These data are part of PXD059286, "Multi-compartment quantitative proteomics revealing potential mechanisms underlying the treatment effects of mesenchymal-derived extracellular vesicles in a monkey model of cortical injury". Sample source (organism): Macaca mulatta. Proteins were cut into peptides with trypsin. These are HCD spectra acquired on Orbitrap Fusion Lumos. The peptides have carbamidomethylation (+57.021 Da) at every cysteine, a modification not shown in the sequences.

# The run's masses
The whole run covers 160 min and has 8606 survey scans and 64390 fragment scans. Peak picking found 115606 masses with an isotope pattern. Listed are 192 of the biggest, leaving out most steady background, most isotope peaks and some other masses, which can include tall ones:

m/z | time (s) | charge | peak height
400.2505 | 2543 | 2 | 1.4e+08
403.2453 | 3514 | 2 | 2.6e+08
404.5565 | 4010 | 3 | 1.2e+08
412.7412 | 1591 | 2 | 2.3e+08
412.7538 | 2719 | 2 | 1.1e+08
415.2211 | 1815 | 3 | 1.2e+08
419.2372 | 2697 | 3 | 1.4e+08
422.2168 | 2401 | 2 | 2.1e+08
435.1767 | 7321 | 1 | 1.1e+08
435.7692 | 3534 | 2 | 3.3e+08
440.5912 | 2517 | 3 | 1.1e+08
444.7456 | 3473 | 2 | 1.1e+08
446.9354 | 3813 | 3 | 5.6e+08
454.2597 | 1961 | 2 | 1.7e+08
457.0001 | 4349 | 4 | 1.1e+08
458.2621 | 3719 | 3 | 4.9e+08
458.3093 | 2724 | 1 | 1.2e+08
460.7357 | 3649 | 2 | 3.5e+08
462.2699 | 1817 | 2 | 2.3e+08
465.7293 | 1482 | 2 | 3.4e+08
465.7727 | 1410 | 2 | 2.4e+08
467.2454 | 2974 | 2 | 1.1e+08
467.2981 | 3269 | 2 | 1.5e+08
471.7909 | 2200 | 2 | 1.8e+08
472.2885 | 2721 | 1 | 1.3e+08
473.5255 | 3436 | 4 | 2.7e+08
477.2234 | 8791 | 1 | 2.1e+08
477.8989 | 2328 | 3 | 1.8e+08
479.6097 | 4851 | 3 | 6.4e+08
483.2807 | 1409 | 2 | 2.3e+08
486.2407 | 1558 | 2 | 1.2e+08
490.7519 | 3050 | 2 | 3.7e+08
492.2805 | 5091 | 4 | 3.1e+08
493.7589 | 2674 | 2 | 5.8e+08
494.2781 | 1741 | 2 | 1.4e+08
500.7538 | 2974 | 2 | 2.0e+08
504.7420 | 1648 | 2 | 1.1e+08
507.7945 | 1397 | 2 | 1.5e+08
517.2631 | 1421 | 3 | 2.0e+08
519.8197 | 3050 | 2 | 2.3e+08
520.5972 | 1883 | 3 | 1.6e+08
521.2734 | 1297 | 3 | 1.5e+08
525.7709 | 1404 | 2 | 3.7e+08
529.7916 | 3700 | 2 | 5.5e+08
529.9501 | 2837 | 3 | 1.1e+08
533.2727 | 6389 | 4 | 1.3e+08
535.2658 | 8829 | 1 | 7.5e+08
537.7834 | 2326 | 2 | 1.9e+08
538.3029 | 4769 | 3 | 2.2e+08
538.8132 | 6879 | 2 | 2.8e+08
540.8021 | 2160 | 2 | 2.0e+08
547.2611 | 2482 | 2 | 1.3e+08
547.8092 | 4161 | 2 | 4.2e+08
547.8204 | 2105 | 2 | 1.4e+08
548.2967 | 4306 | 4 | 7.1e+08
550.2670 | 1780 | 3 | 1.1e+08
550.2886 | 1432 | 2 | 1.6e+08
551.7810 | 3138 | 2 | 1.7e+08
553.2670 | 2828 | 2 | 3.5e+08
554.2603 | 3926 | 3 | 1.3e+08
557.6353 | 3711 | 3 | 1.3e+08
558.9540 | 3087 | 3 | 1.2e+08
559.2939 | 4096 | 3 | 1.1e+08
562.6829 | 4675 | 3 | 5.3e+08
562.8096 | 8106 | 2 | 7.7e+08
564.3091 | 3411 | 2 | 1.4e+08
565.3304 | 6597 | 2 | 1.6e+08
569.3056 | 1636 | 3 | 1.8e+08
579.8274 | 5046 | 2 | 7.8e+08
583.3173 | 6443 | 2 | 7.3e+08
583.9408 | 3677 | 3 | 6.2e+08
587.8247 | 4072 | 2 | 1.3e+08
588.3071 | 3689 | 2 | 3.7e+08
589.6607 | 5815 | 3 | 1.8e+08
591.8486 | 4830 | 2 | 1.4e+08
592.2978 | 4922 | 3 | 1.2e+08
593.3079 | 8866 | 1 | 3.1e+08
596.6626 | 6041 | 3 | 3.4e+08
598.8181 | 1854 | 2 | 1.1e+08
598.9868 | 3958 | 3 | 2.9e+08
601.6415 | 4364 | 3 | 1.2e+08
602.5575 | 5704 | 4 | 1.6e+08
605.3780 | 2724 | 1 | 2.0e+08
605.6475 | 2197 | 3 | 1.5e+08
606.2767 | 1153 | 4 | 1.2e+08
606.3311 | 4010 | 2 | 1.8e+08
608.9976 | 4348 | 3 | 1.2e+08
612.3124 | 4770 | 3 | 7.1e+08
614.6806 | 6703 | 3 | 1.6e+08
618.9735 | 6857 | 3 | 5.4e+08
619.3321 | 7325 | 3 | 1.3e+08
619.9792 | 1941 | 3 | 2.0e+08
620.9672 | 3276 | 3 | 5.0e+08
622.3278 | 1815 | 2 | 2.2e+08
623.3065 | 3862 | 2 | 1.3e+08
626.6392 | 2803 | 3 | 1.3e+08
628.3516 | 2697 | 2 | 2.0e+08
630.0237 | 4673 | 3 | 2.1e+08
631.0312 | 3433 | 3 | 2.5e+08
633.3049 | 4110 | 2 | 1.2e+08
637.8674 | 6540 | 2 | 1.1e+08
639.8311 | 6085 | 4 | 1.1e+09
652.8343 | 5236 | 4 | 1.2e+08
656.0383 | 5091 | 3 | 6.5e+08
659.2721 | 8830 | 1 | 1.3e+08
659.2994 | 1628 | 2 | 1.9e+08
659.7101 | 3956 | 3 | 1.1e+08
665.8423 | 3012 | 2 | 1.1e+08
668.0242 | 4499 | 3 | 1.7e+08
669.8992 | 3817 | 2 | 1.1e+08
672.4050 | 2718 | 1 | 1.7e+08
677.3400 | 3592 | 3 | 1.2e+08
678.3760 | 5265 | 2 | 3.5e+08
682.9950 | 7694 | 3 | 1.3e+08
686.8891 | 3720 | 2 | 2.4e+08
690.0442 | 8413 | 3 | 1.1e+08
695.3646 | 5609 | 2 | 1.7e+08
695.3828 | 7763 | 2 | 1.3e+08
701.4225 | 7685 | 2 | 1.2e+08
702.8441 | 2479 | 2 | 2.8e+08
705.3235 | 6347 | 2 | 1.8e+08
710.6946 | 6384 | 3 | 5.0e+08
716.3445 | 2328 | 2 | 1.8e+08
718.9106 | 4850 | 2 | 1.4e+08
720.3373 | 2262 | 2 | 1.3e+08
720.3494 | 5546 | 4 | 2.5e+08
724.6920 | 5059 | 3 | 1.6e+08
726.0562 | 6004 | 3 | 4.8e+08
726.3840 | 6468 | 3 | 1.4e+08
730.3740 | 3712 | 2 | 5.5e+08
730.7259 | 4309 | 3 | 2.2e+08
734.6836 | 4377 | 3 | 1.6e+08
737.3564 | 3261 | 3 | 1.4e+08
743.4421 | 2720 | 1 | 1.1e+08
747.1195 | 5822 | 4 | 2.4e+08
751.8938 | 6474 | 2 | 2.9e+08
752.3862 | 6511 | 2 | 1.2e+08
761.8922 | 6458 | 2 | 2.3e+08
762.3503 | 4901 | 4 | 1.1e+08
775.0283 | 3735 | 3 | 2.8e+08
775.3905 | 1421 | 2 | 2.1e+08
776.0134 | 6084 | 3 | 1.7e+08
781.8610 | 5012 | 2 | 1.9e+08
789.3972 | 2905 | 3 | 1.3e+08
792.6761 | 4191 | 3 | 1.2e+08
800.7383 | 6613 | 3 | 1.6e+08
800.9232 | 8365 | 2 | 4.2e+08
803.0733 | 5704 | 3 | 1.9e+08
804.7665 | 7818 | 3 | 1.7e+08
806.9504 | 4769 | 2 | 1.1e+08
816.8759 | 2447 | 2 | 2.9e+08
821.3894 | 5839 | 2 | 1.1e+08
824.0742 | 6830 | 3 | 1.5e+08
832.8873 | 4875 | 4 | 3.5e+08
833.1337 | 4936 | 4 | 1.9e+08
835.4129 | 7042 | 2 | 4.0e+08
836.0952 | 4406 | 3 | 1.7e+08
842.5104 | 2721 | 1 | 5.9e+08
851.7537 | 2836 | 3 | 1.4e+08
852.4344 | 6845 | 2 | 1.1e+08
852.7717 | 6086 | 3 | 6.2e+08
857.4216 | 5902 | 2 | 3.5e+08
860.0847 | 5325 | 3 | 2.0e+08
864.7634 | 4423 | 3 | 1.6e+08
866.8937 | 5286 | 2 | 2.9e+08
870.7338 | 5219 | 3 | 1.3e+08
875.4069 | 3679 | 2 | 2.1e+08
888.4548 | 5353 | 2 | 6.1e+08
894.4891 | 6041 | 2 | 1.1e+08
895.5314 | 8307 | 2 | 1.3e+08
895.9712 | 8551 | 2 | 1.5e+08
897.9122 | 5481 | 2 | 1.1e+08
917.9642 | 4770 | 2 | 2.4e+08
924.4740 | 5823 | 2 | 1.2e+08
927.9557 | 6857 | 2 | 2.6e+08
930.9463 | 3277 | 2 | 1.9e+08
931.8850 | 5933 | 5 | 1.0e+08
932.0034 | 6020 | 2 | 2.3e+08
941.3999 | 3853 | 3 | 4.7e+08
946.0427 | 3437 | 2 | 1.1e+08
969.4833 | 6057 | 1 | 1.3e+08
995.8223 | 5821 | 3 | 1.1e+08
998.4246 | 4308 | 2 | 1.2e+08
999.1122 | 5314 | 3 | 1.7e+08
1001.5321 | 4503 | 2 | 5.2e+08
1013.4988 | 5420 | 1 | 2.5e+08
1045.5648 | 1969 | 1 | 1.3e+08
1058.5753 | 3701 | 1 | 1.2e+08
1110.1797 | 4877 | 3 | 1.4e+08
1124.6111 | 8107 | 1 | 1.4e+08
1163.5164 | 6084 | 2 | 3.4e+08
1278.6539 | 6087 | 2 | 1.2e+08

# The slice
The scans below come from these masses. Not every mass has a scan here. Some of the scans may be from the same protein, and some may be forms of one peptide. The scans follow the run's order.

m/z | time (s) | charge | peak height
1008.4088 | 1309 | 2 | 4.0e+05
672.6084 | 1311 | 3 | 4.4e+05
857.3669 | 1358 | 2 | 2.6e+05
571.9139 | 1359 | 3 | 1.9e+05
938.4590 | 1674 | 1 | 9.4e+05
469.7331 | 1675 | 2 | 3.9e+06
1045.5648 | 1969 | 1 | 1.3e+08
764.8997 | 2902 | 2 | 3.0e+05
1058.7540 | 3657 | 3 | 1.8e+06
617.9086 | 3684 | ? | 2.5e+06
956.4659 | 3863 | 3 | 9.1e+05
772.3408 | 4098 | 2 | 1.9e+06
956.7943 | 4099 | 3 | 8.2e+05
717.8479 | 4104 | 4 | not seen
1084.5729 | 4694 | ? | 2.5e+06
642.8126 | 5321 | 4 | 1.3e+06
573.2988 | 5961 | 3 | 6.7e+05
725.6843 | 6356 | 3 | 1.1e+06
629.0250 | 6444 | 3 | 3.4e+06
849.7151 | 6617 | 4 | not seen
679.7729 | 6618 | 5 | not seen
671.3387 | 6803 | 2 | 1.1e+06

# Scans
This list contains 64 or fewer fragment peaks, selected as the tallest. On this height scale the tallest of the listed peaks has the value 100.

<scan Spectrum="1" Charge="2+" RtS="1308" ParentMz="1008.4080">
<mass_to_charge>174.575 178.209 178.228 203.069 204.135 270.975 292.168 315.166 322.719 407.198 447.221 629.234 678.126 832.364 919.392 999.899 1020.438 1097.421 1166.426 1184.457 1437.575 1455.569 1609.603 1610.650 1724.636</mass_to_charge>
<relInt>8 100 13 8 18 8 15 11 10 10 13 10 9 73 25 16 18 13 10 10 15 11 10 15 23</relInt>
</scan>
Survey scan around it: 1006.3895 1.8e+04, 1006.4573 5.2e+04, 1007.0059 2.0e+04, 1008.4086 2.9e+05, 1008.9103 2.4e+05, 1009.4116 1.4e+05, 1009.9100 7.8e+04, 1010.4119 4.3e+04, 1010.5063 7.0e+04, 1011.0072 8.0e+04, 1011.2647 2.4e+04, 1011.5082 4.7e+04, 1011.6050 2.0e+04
Top candidate: YKDGDQCETSPCQNEGK - 0.99
From: Coagulation factor X (F10, F7HM21)
Peak assignments: 204.135: y2, 447.221: y4, 832.364: y7, 919.392: y8, 1020.438: y9, 1437.575: y12, 1609.603: y14, 1724.636: y15, 292.168: b2, 407.198: b3, 1097.421: b9, 1184.457: b10, 315.166: y3-18, 1166.426: b10-18, 999.899: precursor-17^2, 629.234: int PCQNE

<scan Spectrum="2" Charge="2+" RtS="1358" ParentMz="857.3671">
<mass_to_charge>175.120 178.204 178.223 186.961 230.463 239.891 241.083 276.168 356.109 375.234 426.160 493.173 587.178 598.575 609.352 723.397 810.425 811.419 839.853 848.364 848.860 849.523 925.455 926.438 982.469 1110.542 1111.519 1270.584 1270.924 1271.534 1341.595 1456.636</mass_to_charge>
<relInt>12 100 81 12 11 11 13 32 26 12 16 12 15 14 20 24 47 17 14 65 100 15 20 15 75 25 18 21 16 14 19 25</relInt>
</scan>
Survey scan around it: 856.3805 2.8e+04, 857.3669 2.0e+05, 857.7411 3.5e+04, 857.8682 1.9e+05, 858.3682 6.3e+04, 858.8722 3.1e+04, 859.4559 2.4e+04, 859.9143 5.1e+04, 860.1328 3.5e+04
Top candidate: QEDACQGDSGGPHVTR - 0.99
From: Coagulation factor X (F10, F7HM21)
Peak assignments: 175.120: y1, 276.168: y2, 375.234: y3, 609.352: y5, 723.397: y7, 810.425: y8, 925.455: y9, 982.469: y10, 1110.542: y11, 1270.584: y12, 1341.595: y13, 1456.636: y14, 241.083: b2-17, 356.109: b3-17, 426.160: b4-18, 587.178: b5-17, 848.364: precursor-18^2, 848.860: precursor-17^2

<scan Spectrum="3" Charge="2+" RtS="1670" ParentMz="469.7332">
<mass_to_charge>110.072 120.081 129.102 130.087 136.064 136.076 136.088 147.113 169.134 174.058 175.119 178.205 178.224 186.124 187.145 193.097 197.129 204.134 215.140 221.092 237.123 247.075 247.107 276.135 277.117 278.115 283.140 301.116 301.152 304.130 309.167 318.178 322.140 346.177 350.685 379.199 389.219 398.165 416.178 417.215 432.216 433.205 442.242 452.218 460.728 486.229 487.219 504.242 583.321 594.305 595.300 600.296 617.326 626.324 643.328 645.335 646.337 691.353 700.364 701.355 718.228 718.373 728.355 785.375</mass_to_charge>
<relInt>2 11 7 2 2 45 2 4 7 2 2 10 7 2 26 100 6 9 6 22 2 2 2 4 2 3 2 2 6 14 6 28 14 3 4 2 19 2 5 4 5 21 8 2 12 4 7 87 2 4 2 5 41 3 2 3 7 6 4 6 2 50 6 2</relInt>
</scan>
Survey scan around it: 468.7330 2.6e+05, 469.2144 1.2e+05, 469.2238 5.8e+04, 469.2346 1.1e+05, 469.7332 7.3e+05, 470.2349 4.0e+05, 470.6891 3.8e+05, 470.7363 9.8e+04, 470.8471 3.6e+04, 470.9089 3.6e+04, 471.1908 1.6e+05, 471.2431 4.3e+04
Top candidate: GYTLADNGK - 0.99
From: Coagulation factor X (F10, F7HM21)
Peak assignments: 147.113: y1, 204.134: y2, 318.178: y3, 433.205: y4, 504.242: y5, 617.326: y6, 309.167: y6^2, 718.373: y7, 221.092: b2, 322.140: b3, 129.102: y1-18, 130.087: y1-17, 186.124: y2-18, 301.152: y3-17, 416.178: y4-17, 486.229: y5-18, 487.219: y5-17, 600.296: y6-17, 700.364: y7-18, 350.685: y7-18^2, 432.216: y8-18^2, 304.130: b3-18, 417.215: b4-18, 193.097: a2, 460.728: precursor-18^2, 187.145: int TL-28, 197.129: int TL-18, 215.140: int TL, 301.116: int ADN, 136.076: Imm-Y

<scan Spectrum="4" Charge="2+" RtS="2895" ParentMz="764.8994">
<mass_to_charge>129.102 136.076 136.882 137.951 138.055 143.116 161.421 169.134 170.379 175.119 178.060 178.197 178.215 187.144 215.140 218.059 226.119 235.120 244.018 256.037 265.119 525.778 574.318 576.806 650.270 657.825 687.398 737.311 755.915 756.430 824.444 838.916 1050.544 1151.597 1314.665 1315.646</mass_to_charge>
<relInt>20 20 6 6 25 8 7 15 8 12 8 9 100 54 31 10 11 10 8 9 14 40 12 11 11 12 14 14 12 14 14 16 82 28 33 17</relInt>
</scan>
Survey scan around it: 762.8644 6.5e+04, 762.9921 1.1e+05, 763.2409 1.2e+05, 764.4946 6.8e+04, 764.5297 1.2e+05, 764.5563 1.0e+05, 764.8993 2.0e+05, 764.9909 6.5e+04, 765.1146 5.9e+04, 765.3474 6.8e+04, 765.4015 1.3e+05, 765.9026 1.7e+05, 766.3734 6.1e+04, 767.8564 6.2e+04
Top candidate: TIYTPEHLVHYR - 0.99
From: Complement C3 (LOC714514, A0A1D5QCC0)
Peak assignments: 175.119: y1, 574.318: y4, 687.398: y5, 824.444: y6, 1050.544: y8, 525.778: y8^2, 1151.597: y9, 1314.665: y10, 657.825: y10^2, 215.140: b2, 187.144: a2, 265.119: int YT, 136.076: Imm-Y

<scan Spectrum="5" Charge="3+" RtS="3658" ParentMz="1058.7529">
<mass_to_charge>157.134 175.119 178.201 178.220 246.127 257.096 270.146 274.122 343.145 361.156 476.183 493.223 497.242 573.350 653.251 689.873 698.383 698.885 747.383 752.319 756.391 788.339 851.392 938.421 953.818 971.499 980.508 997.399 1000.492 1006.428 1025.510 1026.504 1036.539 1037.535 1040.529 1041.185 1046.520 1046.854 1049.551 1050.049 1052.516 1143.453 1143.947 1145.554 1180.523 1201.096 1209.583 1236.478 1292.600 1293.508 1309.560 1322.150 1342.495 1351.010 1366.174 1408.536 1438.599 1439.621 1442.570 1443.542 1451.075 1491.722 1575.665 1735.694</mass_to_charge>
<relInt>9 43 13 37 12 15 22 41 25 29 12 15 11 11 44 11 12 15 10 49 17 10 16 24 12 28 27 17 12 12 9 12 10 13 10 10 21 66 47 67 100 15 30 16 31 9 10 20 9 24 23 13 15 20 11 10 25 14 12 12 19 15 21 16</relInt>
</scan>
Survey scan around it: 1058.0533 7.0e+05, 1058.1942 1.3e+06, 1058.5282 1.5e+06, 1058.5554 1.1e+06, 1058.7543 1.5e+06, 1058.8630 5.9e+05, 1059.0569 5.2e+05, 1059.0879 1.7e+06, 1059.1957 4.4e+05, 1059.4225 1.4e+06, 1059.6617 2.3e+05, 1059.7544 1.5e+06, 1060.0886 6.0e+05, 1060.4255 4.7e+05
Top candidate: LCSLDNGECDQFCHEEQNSVVCSCAR - 0.99
From: Coagulation factor X (F10, F7HM21)
Peak assignments: 175.119: y1, 493.223: y4, 653.251: y5, 752.319: y6, 851.392: y7, 938.421: y8, 1180.523: y10, 1309.560: y11, 1438.599: y12, 1575.665: y13, 788.339: y13^2, 1735.694: y14, 1143.453: y18^2, 1236.478: y20^2, 1293.508: y21^2, 1351.010: y22^2, 1451.075: y24^2, 274.122: b2, 361.156: b3, 997.399: y16-17^2, 1342.495: y22-17^2, 1442.570: y24-17^2, 343.145: b3-18, 246.127: a2, 476.183: int CSLD, 1143.947: y18^2 isotope

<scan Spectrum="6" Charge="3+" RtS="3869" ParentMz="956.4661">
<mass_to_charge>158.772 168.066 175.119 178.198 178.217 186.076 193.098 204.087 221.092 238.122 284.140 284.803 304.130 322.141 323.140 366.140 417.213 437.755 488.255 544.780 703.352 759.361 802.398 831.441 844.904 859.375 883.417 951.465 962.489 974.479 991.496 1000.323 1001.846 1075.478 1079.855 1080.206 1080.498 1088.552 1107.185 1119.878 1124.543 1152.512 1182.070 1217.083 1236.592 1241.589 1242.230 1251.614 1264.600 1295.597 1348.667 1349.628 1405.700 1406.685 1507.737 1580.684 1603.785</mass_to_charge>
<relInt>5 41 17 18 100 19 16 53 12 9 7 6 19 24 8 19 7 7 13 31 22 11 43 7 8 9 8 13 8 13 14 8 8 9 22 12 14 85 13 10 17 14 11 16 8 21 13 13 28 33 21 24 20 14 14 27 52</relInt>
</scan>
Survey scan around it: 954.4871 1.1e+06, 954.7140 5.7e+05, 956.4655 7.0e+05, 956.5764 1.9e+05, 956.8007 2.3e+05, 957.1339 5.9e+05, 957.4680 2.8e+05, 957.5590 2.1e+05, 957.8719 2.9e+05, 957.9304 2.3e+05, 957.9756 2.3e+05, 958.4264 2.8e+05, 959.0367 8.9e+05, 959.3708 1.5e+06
Top candidate: GYTLADNGKACIPTGPYPCGKQTLER - 0.90
From: Coagulation factor X (F10, F7HM21)
Peak assignments: 175.119: y1, 1088.552: y9, 544.780: y9^2, 1251.614: y10, 1348.667: y11, 1405.700: y12, 703.352: y12^2, 1603.785: y14, 802.398: y14^2, 974.479: y17^2, 1217.083: y22^2, 221.092: b2, 322.141: b3, 991.496: b10, 1264.600: b12, 304.130: b3-18, 417.213: b4-18, 488.255: b5-18, 193.098: a2

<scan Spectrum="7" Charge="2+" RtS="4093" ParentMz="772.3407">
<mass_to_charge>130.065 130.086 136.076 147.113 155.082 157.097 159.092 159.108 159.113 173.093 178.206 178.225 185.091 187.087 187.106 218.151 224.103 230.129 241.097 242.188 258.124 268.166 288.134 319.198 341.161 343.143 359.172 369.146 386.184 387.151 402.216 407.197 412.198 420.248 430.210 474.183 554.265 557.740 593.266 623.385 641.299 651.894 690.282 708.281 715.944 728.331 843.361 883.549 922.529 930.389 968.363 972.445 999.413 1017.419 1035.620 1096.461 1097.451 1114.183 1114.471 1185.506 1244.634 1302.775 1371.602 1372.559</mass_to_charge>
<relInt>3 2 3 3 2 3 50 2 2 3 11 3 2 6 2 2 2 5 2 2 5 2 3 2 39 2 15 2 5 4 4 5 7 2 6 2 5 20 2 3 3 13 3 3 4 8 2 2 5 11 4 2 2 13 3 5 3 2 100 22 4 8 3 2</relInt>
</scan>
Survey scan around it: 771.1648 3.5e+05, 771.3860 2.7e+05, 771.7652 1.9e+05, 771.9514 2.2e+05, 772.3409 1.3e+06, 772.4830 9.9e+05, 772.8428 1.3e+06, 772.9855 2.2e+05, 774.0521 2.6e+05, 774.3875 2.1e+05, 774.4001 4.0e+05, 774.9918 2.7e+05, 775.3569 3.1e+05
Top candidate: ATWAPSSDSSFMEK - 0.99
From: Complement C3 (LOC714514, A0A1D5QCC0)
Peak assignments: 147.113: y1, 407.197: y3, 554.265: y4, 641.299: y5, 728.331: y6, 843.361: y7, 930.389: y8, 1017.419: y9, 1114.471: y10, 557.740: y10^2, 1185.506: y11, 593.266: y11^2, 1371.602: y12, 173.093: b2, 359.172: b3, 430.210: b4, 130.086: y1-17, 999.413: y9-18, 1096.461: y10-18, 1097.451: y10-17, 155.082: b2-18, 341.161: b3-18, 412.198: b4-18, 402.216: a4, 157.097: int PS-28, 185.091: int PS, 230.129: int WA-28, 258.124: int WA, 288.134: int TW, 387.151: int PSSD, 474.183: int PSSDS, 159.092: Imm-W
Probably mixed in: LKGPLLNKFLTTAK, charge 2, m/z 772.48; its peaks: 218.151: y2, 242.188: b2, 319.198: y3, 420.248: y4, 1035.620: y9, 1302.775: y12

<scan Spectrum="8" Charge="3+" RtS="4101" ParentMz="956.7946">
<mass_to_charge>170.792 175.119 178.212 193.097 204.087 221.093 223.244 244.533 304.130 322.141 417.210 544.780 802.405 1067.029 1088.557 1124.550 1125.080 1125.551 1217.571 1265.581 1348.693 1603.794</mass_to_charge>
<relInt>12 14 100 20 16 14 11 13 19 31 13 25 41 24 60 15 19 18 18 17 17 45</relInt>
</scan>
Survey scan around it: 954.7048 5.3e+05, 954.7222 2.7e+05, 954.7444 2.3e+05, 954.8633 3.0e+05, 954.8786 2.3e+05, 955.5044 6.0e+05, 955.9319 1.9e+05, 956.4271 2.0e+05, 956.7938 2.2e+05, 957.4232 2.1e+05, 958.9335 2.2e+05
Against scan 6, this peptide measures about 0.99 Da heavier. The peaks in common include scan 6's b2, b3, y1, y9, y9^2, y11, y14 and y14^2. Moved by the same mass, divided by the ion's charge: that scan's b12 to 1265.581, y22^2 to 1217.571.
Top candidate: GYTLADN[+0.9840]GKACIPTGPYPCGKQTLER - 0.90
From: Coagulation factor X (F10, F7HM21)
Peak assignments: 175.119: y1, 1088.557: y9, 544.780: y9^2, 1348.693: y11, 1603.794: y14, 802.405: y14^2, 1067.029: y19^2, 1124.550: y20^2, 1217.571: y22^2, 221.093: b2, 322.141: b3, 1265.581: b12, 304.130: b3-18, 417.210: b4-18, 193.097: a2

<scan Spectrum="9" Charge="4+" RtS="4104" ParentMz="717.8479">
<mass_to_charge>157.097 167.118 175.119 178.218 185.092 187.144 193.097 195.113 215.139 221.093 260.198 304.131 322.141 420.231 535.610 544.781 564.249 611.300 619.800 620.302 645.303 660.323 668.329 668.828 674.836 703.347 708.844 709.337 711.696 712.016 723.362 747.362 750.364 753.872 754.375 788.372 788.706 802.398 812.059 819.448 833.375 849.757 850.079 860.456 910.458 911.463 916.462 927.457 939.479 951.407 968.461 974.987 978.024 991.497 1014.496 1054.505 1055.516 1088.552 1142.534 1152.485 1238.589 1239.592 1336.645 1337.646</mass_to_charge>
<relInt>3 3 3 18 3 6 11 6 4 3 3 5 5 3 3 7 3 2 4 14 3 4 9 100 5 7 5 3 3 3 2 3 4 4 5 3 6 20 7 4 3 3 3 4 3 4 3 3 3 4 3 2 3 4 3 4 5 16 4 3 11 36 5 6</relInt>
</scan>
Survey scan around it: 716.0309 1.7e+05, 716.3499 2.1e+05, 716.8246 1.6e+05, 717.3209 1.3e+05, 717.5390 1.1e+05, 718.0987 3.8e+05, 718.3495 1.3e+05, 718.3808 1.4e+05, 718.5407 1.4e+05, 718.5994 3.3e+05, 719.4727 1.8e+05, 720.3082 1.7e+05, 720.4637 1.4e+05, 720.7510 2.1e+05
The same neutral mass as scan 8, at another charge and at about the same time. Shared peaks include scan 8's b2, b3, y1, y9, y9^2 and y14^2.
Top candidate: GYTLADN[+0.9840]GKACIPTGPYPCGKQTLER - 0.90
From: Coagulation factor X (F10, F7HM21)
Peak assignments: 175.119: y1, 991.497: y8, 1088.552: y9, 544.781: y9^2, 674.836: y11^2, 703.347: y12^2, 753.872: y13^2, 802.398: y14^2, 711.696: y19^3, 788.372: y21^3, 812.059: y22^3, 849.757: y23^3, 221.093: b2, 322.141: b3, 1152.485: b11, 304.131: b3-18, 193.097: a2, 754.375: y13^2 isotope, 788.706: y21^3 isotope

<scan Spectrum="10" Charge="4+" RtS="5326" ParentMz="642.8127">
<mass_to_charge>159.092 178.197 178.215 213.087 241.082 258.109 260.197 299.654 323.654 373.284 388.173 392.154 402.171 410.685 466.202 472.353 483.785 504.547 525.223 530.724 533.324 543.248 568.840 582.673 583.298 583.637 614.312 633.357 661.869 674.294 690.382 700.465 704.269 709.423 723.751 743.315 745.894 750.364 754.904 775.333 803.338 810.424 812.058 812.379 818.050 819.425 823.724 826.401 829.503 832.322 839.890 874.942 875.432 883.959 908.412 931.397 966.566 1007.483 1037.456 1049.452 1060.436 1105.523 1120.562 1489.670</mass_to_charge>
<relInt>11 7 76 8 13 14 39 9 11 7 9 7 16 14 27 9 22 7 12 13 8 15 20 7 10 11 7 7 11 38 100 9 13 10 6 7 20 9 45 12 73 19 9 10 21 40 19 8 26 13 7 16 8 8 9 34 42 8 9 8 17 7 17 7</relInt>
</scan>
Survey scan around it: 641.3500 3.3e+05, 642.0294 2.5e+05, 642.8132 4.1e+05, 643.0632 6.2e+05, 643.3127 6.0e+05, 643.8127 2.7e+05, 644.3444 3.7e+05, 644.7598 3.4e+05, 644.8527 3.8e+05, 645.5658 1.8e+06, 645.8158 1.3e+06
Top candidate: VGDRDMEQEEGGEAVHEVEVIIK - 0.99
From: Coagulation factor X (F10, F7HM21)
Peak assignments: 260.197: y2, 373.284: y3, 472.353: y4, 700.465: y6, 829.503: y7, 966.566: y8, 483.785: y8^2, 533.324: y9^2, 568.840: y10^2, 633.357: y11^2, 661.869: y12^2, 690.382: y13^2, 754.904: y14^2, 819.425: y15^2, 823.724: y22^3, 543.248: b5, 674.294: b6, 803.338: b7, 402.171: b7^2, 931.397: b8, 466.202: b8^2, 1060.436: b9, 530.724: b9^2, 745.894: y14-18^2, 810.424: y15-18^2, 874.942: y16-17^2, 258.109: int EQ

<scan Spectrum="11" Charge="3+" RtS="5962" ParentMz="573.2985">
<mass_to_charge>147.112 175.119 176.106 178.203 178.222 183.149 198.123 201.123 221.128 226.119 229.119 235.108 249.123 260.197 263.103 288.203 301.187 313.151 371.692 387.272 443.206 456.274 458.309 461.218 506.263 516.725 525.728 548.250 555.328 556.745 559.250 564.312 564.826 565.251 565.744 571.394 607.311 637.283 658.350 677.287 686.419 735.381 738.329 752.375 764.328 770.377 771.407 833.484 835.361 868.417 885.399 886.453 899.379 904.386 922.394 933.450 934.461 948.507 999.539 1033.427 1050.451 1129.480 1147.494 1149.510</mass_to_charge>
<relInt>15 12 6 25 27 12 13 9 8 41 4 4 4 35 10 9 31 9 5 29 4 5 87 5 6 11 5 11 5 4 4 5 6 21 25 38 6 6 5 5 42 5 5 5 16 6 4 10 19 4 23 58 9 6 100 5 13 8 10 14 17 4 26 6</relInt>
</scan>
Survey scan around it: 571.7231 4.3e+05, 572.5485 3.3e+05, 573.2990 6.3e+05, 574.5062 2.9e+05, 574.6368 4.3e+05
Top candidate: FTKETYDFDIAVLR - 0.99
From: Coagulation factor X (F10, F7HM21)
Peak assignments: 175.119: y1, 288.203: y2, 387.272: y3, 458.309: y4, 571.394: y5, 686.419: y6, 833.484: y7, 948.507: y8, 735.381: y12^2, 249.123: b2, 506.263: b4, 607.311: b5, 770.377: b6, 885.399: b7, 443.206: b7^2, 1147.494: b9, 1129.480: b9-18, 565.251: b9-18^2, 565.744: b9-17^2, 221.128: a2

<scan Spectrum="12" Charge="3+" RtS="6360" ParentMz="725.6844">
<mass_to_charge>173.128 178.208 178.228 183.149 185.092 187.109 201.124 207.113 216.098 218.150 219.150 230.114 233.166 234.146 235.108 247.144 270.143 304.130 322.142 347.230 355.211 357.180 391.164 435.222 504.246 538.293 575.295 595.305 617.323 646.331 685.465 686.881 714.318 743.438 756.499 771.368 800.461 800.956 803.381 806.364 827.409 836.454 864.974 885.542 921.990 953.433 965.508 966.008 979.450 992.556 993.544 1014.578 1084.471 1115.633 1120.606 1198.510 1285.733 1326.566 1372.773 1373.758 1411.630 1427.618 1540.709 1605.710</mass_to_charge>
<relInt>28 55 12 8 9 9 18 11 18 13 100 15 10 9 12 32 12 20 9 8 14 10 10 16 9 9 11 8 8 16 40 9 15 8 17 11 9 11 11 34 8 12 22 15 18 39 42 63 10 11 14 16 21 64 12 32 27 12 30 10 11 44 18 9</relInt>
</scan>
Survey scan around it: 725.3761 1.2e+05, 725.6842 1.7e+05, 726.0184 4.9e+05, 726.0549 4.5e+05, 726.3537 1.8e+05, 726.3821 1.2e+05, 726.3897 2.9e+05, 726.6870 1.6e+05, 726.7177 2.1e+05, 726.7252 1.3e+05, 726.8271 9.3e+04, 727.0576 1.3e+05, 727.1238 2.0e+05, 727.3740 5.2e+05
Top candidate: LSSSFIITQNMFCAGYHAK - 0.99
From: Coagulation factor X (F10, F7HM21)
Peak assignments: 218.150: y2, 355.211: y3, 575.295: y5, 646.331: y6, 806.364: y7, 953.433: y8, 1084.471: y9, 1198.510: y10, 1326.566: y11, 1427.618: y12, 714.318: y12^2, 1540.709: y13, 827.409: y14^2, 201.124: b2, 979.450: b17^2, 270.143: b3-18, 357.180: b4-18, 504.246: b5-18, 617.323: b6-18, 173.128: a2, 304.130: int SSF-18, 322.142: int SSF, 435.222: int SSFI
Probably mixed in: VFSNGADLSGITEEAPLKLSK, charge 3, m/z 726.05; its peaks: 234.146: y2, 247.144: b2, 347.230: y3, 685.465: y6, 756.499: y7, 885.542: y8, 1014.578: y9, 1115.633: y10, 1285.733: y12, 1372.773: y13

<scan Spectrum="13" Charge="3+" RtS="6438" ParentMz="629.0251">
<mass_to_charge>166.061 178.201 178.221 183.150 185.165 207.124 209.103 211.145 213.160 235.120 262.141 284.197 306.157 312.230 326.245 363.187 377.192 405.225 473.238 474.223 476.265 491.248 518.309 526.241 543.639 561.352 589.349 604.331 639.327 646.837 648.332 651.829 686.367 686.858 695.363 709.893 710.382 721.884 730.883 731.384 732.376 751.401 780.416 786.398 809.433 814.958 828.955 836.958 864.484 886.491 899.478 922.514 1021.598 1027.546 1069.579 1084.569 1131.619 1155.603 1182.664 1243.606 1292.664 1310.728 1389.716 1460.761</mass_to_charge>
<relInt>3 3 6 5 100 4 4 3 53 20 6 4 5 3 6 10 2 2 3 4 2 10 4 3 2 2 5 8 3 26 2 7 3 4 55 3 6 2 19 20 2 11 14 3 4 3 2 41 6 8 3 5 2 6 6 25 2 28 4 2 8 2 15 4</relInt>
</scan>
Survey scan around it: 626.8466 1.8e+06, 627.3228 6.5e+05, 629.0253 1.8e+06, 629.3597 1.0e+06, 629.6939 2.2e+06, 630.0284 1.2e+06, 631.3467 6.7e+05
Top candidate: IVLVAPHAGYIFIQTDK - 0.99
From: Complement C3 (LOC714514, A0A1D5QCC0)
Peak assignments: 262.141: y2, 363.187: y3, 491.248: y4, 604.331: y5, 751.401: y6, 864.484: y7, 1027.546: y8, 1084.569: y9, 1155.603: y10, 1292.664: y11, 646.837: y11^2, 1389.716: y12, 695.363: y12^2, 1460.761: y13, 730.883: y13^2, 780.416: y14^2, 836.958: y15^2, 886.491: y16^2, 213.160: b2, 326.245: b3, 473.238: y4-18, 474.223: y4-17, 185.165: a2, 207.124: int PH-28, 209.103: int HA, 235.120: int PH, 284.197: int LVA, 306.157: int APH, 312.230: int VLV, 377.192: int APHA, 405.225: int VAPH, 526.241: int PHAGY, 639.327: int PHAGYI, 731.384: y13^2 isotope

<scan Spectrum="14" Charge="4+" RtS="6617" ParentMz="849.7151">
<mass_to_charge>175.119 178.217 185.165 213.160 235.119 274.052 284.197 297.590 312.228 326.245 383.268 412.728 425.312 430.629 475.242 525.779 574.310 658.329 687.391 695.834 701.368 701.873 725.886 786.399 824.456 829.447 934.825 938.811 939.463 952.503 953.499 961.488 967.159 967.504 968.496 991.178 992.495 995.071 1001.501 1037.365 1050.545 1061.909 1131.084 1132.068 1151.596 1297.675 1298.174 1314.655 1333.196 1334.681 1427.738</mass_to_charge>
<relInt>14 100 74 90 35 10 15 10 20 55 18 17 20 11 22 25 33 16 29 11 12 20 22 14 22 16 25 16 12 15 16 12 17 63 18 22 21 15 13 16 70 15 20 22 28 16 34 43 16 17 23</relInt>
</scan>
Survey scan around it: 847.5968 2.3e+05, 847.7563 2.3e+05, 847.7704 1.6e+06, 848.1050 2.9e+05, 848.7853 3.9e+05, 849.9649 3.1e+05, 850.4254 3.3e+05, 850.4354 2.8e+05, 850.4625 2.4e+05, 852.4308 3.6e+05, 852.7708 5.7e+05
Top candidate: IVLVAPHAGYIFIQTDKTIYTPEHLVHYR isolated at M+1 - 0.99
From: Complement C3 (LOC714514, A0A1D5QCC0)
Peak assignments: 175.119: y1, 475.242: y3, 574.310: y4, 687.391: y5, 824.456: y6, 412.728: y6^2, 953.499: y7, 1050.545: y8, 525.779: y8^2, 1151.596: y9, 1314.655: y10, 1427.738: y11, 1131.084: y18^2, 1297.675: y21^2, 1333.196: y22^2, 934.825: y23^3, 967.159: y24^3, 213.160: b2, 326.245: b3, 425.312: b4, 992.495: y16-17^2, 185.165: a2, 235.119: int PH, 284.197: int LVA, 312.228: int VLV, 383.268: int VLVA, 1298.174: y21^2 isotope

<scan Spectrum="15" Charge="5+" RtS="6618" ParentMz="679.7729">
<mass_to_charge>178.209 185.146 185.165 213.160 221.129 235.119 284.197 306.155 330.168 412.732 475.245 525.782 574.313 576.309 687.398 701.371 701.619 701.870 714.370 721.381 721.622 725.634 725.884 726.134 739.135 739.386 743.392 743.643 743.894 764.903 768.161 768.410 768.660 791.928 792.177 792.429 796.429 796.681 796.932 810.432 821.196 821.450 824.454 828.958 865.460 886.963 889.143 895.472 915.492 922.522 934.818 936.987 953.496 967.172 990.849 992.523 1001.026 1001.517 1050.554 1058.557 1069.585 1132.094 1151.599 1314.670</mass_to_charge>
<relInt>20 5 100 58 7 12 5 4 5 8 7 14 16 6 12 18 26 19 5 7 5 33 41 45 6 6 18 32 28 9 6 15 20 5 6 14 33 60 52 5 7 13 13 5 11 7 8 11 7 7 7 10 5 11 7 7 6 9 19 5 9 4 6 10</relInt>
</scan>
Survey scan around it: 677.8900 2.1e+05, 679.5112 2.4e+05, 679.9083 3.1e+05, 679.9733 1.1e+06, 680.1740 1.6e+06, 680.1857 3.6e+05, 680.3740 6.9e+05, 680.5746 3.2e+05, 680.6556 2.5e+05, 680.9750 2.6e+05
Against scan 4, the neutral mass is about 1866.04 Da heavier. Recurring here: scan 4's y4, y5, y6, y8, y8^2, y9 and y10.
Top candidate: IVLVAPHAGYIFIQTDKTIYTPEHLVHYR - 0.99
From: Complement C3 (LOC714514, A0A1D5QCC0)
Peak assignments: 475.245: y3, 574.313: y4, 687.398: y5, 824.454: y6, 412.732: y6^2, 953.496: y7, 1050.554: y8, 525.782: y8^2, 1151.599: y9, 576.309: y9^2, 1314.670: y10, 714.370: y11^2, 764.903: y12^2, 828.958: y13^2, 936.987: y15^2, 1001.026: y16^2, 865.460: y21^3, 889.143: y22^3, 934.818: y23^3, 967.172: y24^3, 990.849: y25^3, 213.160: b2, 992.523: y16-17^2, 185.165: a2, 284.197: int LVA, 306.155: int APH

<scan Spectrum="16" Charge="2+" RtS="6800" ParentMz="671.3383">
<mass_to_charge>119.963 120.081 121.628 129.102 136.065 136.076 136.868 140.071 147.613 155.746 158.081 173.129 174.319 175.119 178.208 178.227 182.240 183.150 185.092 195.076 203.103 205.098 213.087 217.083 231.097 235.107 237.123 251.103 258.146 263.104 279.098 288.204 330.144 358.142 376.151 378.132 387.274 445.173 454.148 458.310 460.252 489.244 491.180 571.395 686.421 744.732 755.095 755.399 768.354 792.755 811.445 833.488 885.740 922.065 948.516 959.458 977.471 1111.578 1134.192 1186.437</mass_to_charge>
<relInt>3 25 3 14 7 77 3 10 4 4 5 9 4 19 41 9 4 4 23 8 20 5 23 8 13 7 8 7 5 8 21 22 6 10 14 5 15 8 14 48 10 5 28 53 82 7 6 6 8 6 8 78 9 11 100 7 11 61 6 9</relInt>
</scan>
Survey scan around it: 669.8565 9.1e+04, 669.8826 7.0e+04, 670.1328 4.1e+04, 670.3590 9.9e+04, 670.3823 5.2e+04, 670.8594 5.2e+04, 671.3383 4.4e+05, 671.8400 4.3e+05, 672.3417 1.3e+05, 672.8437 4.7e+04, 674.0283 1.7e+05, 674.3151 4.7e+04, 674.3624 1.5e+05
Compared with scan 11, the neutral mass is about 376.21 Da lighter. Shared peaks include that scan's y1, y2, y3, y4, y5, y6, y7 and y8. Moved by the same mass: that scan's b5 to 231.097 (b2 here).
Top candidate: ETYDFDIAVLR - 0.99
From: Coagulation factor X (F10, F7HM21)
Peak assignments: 175.119: y1, 288.204: y2, 387.274: y3, 458.310: y4, 571.395: y5, 686.421: y6, 833.488: y7, 948.516: y8, 1111.578: y9, 231.097: b2, 213.087: b2-18, 376.151: b3-18, 491.180: b4-18, 203.103: a2, 235.107: int DF-28, 251.103: int YD-28, 263.104: int DF, 279.098: int YD, 378.132: int DFD, 120.081: Imm-F, 136.076: Imm-Y

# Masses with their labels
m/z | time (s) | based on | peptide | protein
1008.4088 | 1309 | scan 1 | YKDGDQCETSPCQNEGK | F10
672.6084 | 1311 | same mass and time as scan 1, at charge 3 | YKDGDQCETSPCQNEGK | F10
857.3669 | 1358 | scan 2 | QEDACQGDSGGPHVTR | F10
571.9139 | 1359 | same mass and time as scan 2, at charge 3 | QEDACQGDSGGPHVTR | F10
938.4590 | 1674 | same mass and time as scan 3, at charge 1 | GYTLADNGK | F10
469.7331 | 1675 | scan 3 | GYTLADNGK | F10
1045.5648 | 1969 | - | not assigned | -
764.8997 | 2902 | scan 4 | TIYTPEHLVHYR | Complement C3 (A0A1D5QCC0)
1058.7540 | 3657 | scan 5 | LCSLDNGECDQFCHEEQNSVVCSCAR | F10
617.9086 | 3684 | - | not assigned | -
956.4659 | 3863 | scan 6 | GYTLADNGKACIPTGPYPCGKQTLER | F10
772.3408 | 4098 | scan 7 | ATWAPSSDSSFMEK | Complement C3 (A0A1D5QCC0)
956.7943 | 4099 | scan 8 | GYTLADN[+0.9840]GKACIPTGPYPCGKQTLER | F10
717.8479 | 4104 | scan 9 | GYTLADN[+0.9840]GKACIPTGPYPCGKQTLER | F10
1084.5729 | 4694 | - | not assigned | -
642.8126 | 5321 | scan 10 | VGDRDMEQEEGGEAVHEVEVIIK | F10
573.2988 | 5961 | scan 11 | FTKETYDFDIAVLR | F10
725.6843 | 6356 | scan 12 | LSSSFIITQNMFCAGYHAK | F10
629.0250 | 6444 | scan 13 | IVLVAPHAGYIFIQTDK | Complement C3 (A0A1D5QCC0)
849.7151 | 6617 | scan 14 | IVLVAPHAGYIFIQTDKTIYTPEHLVHYR isolated at M+1 | Complement C3 (A0A1D5QCC0)
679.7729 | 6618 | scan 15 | IVLVAPHAGYIFIQTDKTIYTPEHLVHYR | Complement C3 (A0A1D5QCC0)
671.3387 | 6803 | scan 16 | ETYDFDIAVLR | F10

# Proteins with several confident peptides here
- Scans 1, 2, 3, 5, 6, 8, 9, 10, 11, 12 and 16: 9 peptides of Coagulation factor X (F10, F7HM21). These scans cover residues 84-100, 128-179, 288-310, 314-327 and 392-426 of its 488 residues.
- Scans 4, 7, 13, 14 and 15: 4 peptides of Complement C3 (LOC714514, A0A1D5QCC0). These scans cover residues 202-244 of its 1747 residues.